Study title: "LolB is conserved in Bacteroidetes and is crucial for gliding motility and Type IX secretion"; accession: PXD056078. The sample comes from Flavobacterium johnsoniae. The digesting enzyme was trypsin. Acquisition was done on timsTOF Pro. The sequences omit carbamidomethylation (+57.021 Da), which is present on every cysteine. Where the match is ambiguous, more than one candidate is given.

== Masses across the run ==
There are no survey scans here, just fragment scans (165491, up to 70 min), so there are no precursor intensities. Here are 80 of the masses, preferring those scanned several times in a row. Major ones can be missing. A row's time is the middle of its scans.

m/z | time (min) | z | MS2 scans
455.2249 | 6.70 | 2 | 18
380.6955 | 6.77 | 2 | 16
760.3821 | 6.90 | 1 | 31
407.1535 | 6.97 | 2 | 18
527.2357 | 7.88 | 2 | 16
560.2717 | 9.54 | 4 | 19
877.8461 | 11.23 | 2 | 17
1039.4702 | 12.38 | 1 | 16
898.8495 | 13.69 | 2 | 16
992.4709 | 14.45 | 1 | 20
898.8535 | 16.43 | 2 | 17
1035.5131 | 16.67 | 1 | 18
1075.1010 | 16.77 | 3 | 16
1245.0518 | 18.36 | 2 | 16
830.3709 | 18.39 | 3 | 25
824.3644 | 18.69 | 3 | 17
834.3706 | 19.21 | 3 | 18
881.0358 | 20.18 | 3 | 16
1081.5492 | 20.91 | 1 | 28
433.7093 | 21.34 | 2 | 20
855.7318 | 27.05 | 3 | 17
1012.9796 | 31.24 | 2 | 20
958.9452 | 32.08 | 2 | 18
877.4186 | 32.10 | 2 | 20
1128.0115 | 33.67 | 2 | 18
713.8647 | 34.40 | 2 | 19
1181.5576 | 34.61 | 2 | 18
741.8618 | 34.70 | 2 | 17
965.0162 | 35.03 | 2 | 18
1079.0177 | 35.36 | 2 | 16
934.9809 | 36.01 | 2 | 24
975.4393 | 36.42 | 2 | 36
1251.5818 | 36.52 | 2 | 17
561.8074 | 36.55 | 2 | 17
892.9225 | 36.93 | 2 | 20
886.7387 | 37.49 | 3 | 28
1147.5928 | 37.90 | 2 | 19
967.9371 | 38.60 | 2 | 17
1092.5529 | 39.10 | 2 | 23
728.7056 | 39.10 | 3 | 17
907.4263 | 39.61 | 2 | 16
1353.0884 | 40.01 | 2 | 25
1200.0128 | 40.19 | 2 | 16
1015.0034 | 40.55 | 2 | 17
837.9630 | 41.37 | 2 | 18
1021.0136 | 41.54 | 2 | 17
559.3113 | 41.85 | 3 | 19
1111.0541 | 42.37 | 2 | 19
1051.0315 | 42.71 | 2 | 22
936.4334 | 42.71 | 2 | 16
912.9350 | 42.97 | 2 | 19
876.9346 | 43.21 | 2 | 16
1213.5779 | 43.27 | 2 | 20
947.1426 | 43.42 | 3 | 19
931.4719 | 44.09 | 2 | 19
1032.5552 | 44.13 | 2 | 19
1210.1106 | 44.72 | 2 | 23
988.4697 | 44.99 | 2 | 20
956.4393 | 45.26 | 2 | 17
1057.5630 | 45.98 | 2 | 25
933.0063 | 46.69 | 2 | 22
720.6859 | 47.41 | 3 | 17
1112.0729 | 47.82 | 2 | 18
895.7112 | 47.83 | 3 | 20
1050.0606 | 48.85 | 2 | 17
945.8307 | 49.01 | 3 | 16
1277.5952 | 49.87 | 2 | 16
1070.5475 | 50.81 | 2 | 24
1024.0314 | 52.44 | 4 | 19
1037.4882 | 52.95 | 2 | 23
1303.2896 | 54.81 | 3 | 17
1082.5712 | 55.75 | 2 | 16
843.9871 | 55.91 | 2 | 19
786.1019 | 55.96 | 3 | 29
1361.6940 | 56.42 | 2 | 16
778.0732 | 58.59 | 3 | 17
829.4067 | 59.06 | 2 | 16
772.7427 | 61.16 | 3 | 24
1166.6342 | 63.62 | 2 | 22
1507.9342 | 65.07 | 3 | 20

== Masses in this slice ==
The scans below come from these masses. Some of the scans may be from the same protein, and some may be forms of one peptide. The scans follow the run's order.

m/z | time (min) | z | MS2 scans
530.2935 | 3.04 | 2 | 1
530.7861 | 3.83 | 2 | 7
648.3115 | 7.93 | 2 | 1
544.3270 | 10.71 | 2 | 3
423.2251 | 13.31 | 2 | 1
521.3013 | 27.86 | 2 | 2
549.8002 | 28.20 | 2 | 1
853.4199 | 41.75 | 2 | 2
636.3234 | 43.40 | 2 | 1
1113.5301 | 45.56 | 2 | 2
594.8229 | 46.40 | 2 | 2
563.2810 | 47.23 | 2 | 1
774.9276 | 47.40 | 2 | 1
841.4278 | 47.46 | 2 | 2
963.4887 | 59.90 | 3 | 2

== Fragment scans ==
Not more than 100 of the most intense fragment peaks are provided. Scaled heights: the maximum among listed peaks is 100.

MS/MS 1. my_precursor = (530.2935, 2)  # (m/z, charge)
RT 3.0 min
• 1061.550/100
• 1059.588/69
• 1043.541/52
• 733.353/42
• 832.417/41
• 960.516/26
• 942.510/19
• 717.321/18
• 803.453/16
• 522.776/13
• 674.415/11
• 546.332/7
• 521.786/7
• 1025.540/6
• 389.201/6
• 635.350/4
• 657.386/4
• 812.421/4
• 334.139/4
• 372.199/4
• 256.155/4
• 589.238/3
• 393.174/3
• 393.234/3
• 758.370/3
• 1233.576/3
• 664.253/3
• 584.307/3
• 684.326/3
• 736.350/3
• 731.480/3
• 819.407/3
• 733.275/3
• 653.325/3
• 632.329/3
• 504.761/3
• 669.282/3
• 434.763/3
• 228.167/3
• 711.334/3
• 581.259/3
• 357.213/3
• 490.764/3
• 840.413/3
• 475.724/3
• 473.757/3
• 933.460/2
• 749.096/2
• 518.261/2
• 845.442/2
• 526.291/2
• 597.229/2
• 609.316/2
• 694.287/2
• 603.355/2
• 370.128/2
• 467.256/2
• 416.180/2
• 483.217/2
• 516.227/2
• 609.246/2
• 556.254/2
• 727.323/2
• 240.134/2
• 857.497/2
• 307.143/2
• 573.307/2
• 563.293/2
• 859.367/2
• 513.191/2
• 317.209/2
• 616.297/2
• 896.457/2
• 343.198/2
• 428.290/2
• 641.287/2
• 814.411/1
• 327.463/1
Interpreted peaks: 518.261 -> y5 | 733.353 -> y7 +TN | 832.417 -> y8 +V | 960.516 -> y9 +K | 428.290 -> b4 | 814.411 -> y8-18 | 942.510 -> y9-18 | 896.457 -> b9-17 | 521.786 -> parent-17^2 | 1059.588 -> parent | 416.180 -> int(TNEA)
Peptide candidates:
#1 VKVTNEANGK 99%

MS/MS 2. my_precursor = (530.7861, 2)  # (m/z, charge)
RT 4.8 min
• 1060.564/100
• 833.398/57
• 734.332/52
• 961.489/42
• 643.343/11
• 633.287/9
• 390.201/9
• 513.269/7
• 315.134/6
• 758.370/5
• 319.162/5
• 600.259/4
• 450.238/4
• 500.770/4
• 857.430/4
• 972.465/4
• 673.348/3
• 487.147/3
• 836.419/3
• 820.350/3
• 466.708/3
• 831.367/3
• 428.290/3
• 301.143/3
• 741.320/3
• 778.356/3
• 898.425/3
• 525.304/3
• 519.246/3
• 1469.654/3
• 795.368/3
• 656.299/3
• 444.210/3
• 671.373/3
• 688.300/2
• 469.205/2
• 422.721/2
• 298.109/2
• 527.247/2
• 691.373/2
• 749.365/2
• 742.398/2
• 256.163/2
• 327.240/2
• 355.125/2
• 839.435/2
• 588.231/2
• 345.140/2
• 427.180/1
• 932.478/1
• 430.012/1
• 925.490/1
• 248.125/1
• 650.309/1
Compared with scan 1, this peptide measures about 0.99 Da heavier. The peaks in common include that scan's b4. Moved by the same mass: scan 1's y5 to 519.246, y7 to 734.332, y8 to 833.398, y9 to 961.489.
Interpreted peaks: 319.162 -> y3 +N[Deamidated]GK | 390.201 -> y4 +A | 519.246 -> y5 +E | 633.287 -> y6 +N | 734.332 -> y7 +T | 833.398 -> y8 +V | 961.489 -> y9 +K | 327.240 -> b3 +VKV | 428.290 -> b4 +T | 671.373 -> b6 +NE | 742.398 -> b7 +A | 857.430 -> b8 +N[Deamidated] | 525.304 -> b5-17 | 839.435 -> b8-18 | 1060.564 -> parent | 345.140 -> int(TNE) | 444.210 -> int(VTNE)
Peptide candidates:
#1 VKVTNEAN[Deamidated]GK 98%

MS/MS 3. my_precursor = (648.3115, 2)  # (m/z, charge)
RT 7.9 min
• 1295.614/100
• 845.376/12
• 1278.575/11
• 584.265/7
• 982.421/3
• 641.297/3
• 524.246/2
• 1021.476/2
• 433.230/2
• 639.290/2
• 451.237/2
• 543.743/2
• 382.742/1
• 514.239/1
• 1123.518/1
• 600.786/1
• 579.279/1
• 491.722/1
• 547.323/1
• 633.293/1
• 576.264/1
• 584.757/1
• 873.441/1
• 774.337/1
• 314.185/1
Interpreted peaks: 524.246 -> y4 | 774.337 -> y6 +SY | 845.376 -> y7 +A | 982.421 -> y8 +H | 491.722 -> y8^2 | 584.265 -> y10^2 +NA | 314.185 -> b3 +KNA | 451.237 -> b4 +H | 433.230 -> b4-18 | 1295.614 -> parent
Peptide candidates:
#1 KNAHASYYADR 99%

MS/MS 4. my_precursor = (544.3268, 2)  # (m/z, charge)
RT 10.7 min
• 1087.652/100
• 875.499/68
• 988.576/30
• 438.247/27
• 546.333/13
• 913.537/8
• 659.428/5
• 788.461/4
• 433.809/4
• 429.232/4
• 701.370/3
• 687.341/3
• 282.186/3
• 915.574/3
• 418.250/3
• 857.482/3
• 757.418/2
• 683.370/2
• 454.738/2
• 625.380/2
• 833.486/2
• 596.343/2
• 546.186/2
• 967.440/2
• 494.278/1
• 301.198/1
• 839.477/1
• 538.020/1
Interpreted peaks: 546.333 -> y4 | 659.428 -> y5 +I | 788.461 -> y6 +E | 875.499 -> y7 +S | 438.247 -> y7^2 | 988.576 -> y8 +L | 429.232 -> b4 | 913.537 -> b8 | 857.482 -> y7-18 | 282.186 -> b3-18 | 1087.652 -> parent
Peptide candidates:
#1 VLSEIKKDR 99%

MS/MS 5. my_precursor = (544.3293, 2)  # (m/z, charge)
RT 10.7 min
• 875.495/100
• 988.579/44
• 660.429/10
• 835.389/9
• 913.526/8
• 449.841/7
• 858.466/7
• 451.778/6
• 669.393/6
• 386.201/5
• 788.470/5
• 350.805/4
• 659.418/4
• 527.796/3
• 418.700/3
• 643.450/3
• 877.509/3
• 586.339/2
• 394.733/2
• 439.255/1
Same precursor as scan 4 and at about the same time. Recurring here: that scan's b8, y5, y6, y7 and y8.
Interpreted peaks: 659.418 -> y5 | 788.470 -> y6 +E | 394.733 -> y6^2 | 875.495 -> y7 +S | 988.579 -> y8 +L | 913.526 -> b8 | 858.466 -> y7-17
Peptide candidates:
#1 VLSEIKKDR 99%

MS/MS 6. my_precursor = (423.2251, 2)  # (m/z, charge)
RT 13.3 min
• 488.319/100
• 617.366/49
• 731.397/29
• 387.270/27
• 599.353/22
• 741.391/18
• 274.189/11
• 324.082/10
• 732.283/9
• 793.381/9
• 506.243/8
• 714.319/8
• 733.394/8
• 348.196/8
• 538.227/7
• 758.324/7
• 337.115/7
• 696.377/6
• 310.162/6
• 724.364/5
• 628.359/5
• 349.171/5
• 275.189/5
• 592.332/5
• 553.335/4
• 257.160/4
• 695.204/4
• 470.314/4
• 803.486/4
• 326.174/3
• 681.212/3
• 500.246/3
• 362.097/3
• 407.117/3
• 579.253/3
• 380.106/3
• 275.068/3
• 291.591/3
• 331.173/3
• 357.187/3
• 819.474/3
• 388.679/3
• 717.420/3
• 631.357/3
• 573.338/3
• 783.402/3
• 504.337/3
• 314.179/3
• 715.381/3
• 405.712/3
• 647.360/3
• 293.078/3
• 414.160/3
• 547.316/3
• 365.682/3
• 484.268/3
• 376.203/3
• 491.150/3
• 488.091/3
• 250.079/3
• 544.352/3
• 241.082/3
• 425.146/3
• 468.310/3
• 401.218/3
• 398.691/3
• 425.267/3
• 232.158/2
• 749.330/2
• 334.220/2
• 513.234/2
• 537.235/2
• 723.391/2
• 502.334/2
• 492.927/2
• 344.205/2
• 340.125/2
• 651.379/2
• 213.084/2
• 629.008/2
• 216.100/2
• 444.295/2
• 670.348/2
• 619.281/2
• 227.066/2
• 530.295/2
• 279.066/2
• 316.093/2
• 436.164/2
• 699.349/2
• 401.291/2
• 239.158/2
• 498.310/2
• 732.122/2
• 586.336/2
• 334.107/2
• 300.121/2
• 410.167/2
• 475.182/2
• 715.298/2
Interpreted peaks: 274.189 -> y2 +VR | 387.270 -> y3 +L | 488.319 -> y4 +T | 617.366 -> y5 +E | 731.397 -> y6 +N | 257.160 -> y2-17 | 470.314 -> y4-18 | 599.353 -> y5-18 | 340.125 -> b3-18
Peptide candidates:
#1 NNETLVR 98%

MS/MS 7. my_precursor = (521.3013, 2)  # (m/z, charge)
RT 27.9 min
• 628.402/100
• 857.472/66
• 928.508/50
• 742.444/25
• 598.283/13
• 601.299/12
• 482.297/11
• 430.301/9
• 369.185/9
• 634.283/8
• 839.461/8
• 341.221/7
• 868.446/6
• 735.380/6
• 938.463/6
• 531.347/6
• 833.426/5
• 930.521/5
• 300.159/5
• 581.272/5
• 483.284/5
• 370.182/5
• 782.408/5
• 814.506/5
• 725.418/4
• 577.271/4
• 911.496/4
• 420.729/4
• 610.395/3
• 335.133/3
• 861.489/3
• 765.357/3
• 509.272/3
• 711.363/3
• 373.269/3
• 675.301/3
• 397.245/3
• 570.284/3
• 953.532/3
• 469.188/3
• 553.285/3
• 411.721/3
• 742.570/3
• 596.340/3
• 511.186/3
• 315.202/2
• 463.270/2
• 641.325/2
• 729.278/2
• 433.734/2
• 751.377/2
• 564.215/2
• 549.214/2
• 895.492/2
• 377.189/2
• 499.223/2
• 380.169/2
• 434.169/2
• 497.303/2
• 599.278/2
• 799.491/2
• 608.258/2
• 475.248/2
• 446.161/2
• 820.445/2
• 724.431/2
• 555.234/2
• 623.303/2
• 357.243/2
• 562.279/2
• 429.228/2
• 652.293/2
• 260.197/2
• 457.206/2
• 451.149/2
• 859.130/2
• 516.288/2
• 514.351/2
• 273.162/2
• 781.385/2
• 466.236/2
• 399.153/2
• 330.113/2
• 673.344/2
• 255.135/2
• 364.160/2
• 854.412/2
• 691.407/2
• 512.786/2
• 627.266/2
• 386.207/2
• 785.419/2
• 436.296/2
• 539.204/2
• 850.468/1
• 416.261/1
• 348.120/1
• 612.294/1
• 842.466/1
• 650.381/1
Interpreted peaks: 260.197 -> y2 +IK | 430.301 -> y4 +GI | 531.347 -> y5 +T | 628.402 -> y6 +P | 742.444 -> y7 +N | 857.472 -> y8 +D | 928.508 -> y9 +A | 300.159 -> b3 +LAD | 612.294 -> b6 +NPT | 782.408 -> b8 +GI | 895.492 -> b9 +I | 610.395 -> y6-18 | 724.431 -> y7-18 | 725.418 -> y7-17 | 839.461 -> y8-18 | 420.729 -> y8-17^2 | 652.293 -> b7-17 | 512.786 -> parent-17^2 | 482.297 -> int(PTGII)
Peptide candidates:
#1 LADNPTGIIK 99%

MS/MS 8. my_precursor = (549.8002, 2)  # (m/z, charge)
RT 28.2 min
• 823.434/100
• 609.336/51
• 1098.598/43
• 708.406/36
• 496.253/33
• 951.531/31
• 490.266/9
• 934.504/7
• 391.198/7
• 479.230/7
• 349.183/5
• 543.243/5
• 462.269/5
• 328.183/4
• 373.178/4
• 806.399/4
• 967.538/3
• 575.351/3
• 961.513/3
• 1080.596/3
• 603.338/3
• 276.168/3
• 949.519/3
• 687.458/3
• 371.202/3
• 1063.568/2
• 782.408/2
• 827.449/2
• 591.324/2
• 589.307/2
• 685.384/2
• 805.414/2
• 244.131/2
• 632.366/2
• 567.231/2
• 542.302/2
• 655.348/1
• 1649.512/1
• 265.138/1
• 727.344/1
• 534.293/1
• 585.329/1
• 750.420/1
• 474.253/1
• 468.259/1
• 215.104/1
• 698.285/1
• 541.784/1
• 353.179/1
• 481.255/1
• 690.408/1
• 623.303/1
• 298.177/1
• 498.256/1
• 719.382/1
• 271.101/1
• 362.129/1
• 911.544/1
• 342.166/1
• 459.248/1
Interpreted peaks: 349.183 -> y3 +SSR | 496.253 -> y4 +F | 609.336 -> y5 +I | 708.406 -> y6 +V | 823.434 -> y7 +D | 951.531 -> y8 +K | 276.168 -> b2 +FK | 391.198 -> b3 +D | 490.266 -> b4 +V | 750.420 -> b6 +IF | 479.230 -> y4-17 | 591.324 -> y5-18 | 805.414 -> y7-18 | 806.399 -> y7-17 | 934.504 -> y8-17 | 462.269 -> a4 | 1098.598 -> parent | 215.104 -> int(DV) | 244.131 -> int(KD)
Peptide candidates:
#1 FKDVIFSSR 99%

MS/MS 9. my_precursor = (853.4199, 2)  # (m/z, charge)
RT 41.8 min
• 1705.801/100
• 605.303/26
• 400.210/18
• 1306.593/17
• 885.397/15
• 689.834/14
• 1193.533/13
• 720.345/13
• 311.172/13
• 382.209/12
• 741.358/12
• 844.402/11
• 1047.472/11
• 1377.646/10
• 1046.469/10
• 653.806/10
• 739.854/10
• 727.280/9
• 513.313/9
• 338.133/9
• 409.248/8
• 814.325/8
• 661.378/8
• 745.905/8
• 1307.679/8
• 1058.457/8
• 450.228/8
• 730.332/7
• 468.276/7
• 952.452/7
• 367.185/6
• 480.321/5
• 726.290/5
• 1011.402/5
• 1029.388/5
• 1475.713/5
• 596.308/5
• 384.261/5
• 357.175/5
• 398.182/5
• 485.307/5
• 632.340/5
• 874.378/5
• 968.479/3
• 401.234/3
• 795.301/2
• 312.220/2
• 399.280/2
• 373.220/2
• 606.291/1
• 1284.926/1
Interpreted peaks: 605.303 -> y5 | 720.345 -> y6 +D | 1046.469 -> y8 +YY | 1193.533 -> y9 +F | 1306.593 -> y10 +I | 653.806 -> y10^2 | 1377.646 -> y11 +A | 739.854 -> y12^2 +T | 513.313 -> b5 | 450.228 -> y4-18 | 311.172 -> b3-18 | 382.209 -> b4-18 | 968.479 -> b8-18 | 485.307 -> a5 | 844.402 -> parent-18^2 | 1047.472 -> y8 M+1
Peptide candidates:
#1 NLTAIFYYDHSFSK 99%

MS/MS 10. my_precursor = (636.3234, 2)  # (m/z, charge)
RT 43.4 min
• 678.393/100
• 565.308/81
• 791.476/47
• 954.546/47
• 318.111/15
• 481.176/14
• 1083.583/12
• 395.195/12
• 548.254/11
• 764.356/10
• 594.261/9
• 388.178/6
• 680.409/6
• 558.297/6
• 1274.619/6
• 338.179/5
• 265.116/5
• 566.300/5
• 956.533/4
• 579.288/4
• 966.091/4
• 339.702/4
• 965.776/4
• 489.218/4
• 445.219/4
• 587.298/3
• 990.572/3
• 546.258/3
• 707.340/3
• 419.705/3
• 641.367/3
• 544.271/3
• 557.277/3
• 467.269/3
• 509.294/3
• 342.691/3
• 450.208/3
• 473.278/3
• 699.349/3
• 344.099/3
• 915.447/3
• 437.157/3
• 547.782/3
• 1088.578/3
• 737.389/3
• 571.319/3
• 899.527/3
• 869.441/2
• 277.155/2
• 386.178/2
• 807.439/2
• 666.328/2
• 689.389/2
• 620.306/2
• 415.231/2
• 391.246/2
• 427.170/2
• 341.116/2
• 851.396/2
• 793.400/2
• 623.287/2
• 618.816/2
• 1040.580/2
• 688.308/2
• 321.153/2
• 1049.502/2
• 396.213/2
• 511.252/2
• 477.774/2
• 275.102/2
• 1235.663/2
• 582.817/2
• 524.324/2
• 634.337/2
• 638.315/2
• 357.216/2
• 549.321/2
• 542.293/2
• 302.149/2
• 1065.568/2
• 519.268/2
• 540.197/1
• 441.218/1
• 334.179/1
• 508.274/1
Interpreted peaks: 338.179 -> y2 +YR | 565.308 -> y5 +GLG | 678.393 -> y6 +I | 339.702 -> y6^2 | 791.476 -> y7 +I | 954.546 -> y8 +Y | 477.774 -> y8^2 | 1083.583 -> y9 +E | 542.293 -> y9^2 | 318.111 -> b3 +GME | 481.176 -> b4 +Y | 594.261 -> b5 +I | 707.340 -> b6 +I | 764.356 -> b7 +G | 321.153 -> y2-17 | 1065.568 -> y9-18 | 277.155 -> int(YI)
Peptide candidates:
#1 GMEYIIGLGYR 99%

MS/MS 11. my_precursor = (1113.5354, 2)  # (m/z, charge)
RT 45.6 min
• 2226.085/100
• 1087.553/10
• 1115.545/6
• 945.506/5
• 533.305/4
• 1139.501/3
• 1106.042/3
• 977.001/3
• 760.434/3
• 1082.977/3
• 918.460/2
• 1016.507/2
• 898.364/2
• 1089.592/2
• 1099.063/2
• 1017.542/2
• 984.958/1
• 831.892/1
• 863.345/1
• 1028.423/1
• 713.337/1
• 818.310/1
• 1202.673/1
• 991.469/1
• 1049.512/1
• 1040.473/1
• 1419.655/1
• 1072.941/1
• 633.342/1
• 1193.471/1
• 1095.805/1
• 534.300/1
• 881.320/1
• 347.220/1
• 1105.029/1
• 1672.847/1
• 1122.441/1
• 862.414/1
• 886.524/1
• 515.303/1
Interpreted peaks: 533.305 -> y4 | 760.434 -> y6 +NI | 945.506 -> y8 +GQ | 898.364 -> b7 | 1139.501 -> b9 +QL | 515.303 -> y4-18 | 881.320 -> b7-17 | 1105.029 -> parent-17^2 | 2226.085 -> parent
Peptide candidates:
#1 YLDYDNNQLAAGQNIWSLK 90%

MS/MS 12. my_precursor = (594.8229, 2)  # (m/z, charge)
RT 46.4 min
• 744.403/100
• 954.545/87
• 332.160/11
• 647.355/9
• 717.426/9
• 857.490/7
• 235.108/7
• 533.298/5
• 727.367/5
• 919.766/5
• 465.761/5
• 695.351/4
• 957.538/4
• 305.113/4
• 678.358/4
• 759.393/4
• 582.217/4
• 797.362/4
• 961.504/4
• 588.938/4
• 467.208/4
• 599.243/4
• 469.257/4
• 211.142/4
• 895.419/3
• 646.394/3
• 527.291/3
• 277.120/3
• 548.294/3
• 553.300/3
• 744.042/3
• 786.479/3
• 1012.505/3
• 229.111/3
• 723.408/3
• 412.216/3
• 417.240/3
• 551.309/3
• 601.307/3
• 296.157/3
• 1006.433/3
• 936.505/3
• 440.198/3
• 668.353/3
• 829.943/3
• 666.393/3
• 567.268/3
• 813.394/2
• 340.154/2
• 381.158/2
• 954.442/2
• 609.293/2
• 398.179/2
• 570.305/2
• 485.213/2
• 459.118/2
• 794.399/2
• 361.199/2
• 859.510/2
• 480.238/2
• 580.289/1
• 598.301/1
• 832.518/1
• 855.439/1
Interpreted peaks: 647.355 -> y5 | 744.403 -> y6 +P | 857.490 -> y7 +I | 954.545 -> y8 +P | 551.309 -> y9^2 +F | 235.108 -> b2 +SF | 332.160 -> b3 +P | 727.367 -> y6-17 | 469.257 -> y8-17^2 | 485.213 -> int(PNWS) | 598.301 -> int(PNWSI) | 695.351 -> int(PIPNWS)
Peptide candidates:
#1 SFPIPNWSIK 99%

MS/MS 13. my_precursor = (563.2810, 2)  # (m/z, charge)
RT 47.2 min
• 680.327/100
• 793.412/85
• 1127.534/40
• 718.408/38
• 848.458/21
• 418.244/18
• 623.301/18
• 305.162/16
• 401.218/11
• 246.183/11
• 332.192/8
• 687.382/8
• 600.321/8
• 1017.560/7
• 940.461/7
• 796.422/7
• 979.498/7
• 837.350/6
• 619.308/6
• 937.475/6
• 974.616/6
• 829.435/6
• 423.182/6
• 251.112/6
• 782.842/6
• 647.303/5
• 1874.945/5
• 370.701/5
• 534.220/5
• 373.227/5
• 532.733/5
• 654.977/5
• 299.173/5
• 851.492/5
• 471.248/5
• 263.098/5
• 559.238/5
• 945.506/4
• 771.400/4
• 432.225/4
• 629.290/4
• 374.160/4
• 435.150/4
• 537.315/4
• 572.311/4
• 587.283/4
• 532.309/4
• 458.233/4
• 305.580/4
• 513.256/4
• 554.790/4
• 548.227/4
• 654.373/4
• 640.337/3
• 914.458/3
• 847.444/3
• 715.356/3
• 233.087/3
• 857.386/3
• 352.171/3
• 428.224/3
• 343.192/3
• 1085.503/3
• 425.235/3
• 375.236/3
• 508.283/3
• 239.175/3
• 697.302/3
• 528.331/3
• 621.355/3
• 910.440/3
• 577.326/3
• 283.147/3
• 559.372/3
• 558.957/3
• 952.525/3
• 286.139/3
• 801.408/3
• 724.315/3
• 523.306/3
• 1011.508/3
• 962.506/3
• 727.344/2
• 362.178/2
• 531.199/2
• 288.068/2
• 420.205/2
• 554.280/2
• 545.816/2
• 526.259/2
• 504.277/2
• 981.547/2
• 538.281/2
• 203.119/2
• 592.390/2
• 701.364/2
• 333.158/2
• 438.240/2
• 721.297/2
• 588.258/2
Interpreted peaks: 621.355 -> y5 | 718.408 -> y6 +P | 847.444 -> y7 +E | 504.277 -> y4-18 | 829.435 -> y7-18 | 554.280 -> parent-18^2
Peptide candidates:
#1 FMEPVDLFK 30%

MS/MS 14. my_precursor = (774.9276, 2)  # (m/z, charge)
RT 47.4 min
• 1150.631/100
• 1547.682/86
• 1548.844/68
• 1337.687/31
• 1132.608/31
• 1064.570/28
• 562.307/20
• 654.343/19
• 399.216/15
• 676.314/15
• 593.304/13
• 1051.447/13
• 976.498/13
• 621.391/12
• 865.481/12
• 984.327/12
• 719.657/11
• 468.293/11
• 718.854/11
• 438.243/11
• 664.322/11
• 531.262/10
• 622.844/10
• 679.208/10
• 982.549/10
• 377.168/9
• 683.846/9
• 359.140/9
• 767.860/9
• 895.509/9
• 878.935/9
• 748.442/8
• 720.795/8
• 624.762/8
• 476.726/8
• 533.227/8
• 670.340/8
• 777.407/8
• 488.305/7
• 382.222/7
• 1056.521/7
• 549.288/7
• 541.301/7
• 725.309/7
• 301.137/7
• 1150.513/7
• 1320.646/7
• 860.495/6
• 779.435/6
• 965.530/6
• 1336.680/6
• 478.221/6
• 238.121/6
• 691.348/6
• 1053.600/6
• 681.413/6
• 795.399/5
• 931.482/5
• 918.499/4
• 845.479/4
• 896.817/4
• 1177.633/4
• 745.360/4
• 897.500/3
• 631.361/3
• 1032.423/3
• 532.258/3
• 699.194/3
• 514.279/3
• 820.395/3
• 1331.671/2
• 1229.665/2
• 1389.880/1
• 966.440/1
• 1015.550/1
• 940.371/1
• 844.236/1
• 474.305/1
Interpreted peaks: 748.442 -> y6 | 895.509 -> y7 +F | 982.549 -> y8 +S | 1150.631 -> y10 +PA | 1336.680 -> y12 +AD | 399.216 -> b4 | 654.343 -> b7 +PAS | 1132.608 -> y10-18 | 1548.844 -> parent | 531.262 -> int(PASFQ)
Peptide candidates:
#1 IVADPASFQFLNVK 90%

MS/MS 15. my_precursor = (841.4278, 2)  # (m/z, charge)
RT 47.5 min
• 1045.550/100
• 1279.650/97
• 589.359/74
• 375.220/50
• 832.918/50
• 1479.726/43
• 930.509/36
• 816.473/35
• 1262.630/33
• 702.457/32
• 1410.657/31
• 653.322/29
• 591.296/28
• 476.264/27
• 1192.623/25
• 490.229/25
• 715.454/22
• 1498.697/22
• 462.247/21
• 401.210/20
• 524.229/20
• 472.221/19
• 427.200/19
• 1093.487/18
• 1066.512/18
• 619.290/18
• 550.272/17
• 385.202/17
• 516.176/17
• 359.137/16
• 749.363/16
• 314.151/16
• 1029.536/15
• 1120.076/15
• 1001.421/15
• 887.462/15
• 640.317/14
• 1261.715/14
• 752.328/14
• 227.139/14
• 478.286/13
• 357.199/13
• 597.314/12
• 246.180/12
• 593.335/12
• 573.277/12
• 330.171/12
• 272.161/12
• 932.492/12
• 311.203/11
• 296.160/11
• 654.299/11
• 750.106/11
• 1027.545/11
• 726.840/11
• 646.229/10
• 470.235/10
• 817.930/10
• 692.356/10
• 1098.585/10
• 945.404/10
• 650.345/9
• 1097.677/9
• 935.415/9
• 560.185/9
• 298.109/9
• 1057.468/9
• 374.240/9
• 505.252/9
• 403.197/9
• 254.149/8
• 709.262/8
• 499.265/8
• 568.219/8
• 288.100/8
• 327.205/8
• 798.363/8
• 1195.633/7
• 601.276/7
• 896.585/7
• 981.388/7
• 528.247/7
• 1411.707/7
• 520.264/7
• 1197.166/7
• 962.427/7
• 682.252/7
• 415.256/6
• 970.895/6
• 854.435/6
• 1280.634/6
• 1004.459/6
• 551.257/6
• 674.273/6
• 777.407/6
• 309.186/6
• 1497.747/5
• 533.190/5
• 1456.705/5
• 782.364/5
Interpreted peaks: 246.180 -> y2 +VK | 375.220 -> y3 +E | 476.264 -> y4 +T | 589.359 -> y5 +L | 816.473 -> y7 +NL | 930.509 -> y8 +N | 1045.550 -> y9 +D | 1192.623 -> y10 +F | 1279.650 -> y11 +S | 1497.747 -> y13 +SM | 749.363 -> y13^2 | 272.161 -> b3 +ALS | 403.197 -> b4 +M | 490.229 -> b5 +S | 752.328 -> b7 +FD | 1093.487 -> b10 +NNL | 1027.545 -> y9-18 | 1262.630 -> y11-17 | 1479.726 -> y13-18 | 254.149 -> b3-18 | 472.221 -> b5-18 | 619.290 -> b6-18 | 832.918 -> parent-17^2
Peptide candidates:
#1 ALSMSFDNNLLTEVK 99%

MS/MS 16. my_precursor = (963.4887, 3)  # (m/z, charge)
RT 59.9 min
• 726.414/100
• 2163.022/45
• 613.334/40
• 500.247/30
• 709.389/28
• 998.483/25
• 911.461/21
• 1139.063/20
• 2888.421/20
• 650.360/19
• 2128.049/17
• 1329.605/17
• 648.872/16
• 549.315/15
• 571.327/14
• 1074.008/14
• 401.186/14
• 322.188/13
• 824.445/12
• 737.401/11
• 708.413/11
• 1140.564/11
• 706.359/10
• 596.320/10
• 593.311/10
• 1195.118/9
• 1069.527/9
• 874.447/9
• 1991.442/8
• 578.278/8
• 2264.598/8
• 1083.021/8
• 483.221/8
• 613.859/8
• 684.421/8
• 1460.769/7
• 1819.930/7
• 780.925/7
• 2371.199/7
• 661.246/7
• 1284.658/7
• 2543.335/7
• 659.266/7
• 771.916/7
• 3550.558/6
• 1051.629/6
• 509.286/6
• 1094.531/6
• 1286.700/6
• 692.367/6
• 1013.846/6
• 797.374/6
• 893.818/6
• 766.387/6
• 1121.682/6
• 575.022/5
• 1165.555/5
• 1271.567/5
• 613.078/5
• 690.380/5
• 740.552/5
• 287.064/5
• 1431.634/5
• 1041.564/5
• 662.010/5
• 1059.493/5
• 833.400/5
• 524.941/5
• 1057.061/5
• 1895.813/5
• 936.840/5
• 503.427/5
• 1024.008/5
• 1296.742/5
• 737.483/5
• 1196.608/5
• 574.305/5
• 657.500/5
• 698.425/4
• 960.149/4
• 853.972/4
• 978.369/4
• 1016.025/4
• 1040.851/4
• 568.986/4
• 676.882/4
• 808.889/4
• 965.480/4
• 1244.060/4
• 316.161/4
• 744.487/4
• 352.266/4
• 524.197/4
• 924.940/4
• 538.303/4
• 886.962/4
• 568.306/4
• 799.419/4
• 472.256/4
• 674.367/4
Interpreted peaks: 322.188 -> y2 +FR | 549.315 -> y4 +NI | 650.360 -> y5 +T | 737.401 -> y6 +S | 911.461 -> y8 +SS | 998.483 -> y9 +S | 1069.527 -> y10 +A | 1271.567 -> y12 +SD | 2163.022 -> y21 | 1195.118 -> y23^2 +LL | 500.247 -> b5 | 613.334 -> b6 +L | 726.414 -> b7 +L | 1041.564 -> b10 +PAF | 1296.742 -> b13 +LAA | 1819.930 -> b18 | 2371.199 -> y23-18 | 483.221 -> b5-17 | 708.413 -> b7-18 | 709.389 -> b7-17 | 698.425 -> a7 | 571.327 -> int(PAFLAA)
Peptide candidates:
#1 SNQAVLLPAFLAAYTGSDASSSSTNIFR 90%

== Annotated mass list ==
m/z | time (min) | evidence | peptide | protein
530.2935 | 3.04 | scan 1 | VKVTNEANGK | rlpA
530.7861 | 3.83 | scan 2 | VKVTNEAN[Deamidated]GK | rlpA
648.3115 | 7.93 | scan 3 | KNAHASYYADR | rlpA
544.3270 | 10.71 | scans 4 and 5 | VLSEIKKDR | Protein involved in gliding motility SprA (A0A1M5G5I4)
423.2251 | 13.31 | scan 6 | NNETLVR | Protein involved in gliding motility SprA (A0A1M5G5I4)
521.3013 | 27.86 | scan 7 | LADNPTGIIK | Protein involved in gliding motility SprA (A0A1M5G5I4)
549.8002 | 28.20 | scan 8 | FKDVIFSSR | Protein involved in gliding motility SprA (A0A1M5G5I4)
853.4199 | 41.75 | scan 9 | NLTAIFYYDHSFSK | Protein involved in gliding motility SprA (A0A1M5G5I4)
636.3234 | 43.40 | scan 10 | GMEYIIGLGYR | Protein involved in gliding motility SprA (A0A1M5G5I4)
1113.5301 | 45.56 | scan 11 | YLDYDNNQLAAGQNIWSLK | Protein involved in gliding motility SprA (A0A1M5G5I4)
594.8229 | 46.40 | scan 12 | SFPIPNWSIK | Protein involved in gliding motility SprA (A0A1M5G5I4)
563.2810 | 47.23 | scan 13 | FMEPVDLFK (only a guess) | adenosine deaminase (A0A1M5M8I1), if the peptide is right
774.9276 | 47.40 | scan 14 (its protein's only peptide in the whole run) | IVADPASFQFLNVK | Candidate beta-D-glycosidase/alpha-L-glycosidase Glycoside hydrolase family 43 (A5FIA6) (rests on one peptide)
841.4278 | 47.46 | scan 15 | ALSMSFDNNLLTEVK | Protein involved in gliding motility SprA (A0A1M5G5I4)
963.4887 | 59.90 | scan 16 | SNQAVLLPAFLAAYTGSDASSSSTNIFR | Protein involved in gliding motility SprA (A0A1M5G5I4)

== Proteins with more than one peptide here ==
- Scans 1, 2 and 3: 2 peptides of Probable endolytic peptidoglycan transglycosylase RlpA (rlpA, A0A1M6P305). These scans cover residues 68-78 and 108-117 of its 163 residues.
- Scans 4, 5, 6, 7, 8, 9, 10, 11, 12, 15 and 16: 10 peptides of Protein involved in gliding motility SprA (SAMN05444388_101261, A0A1M5G5I4). These scans cover residues 2146-2183, 2265-2318, 2331-2356 and 2366-2379 of its 2403 residues.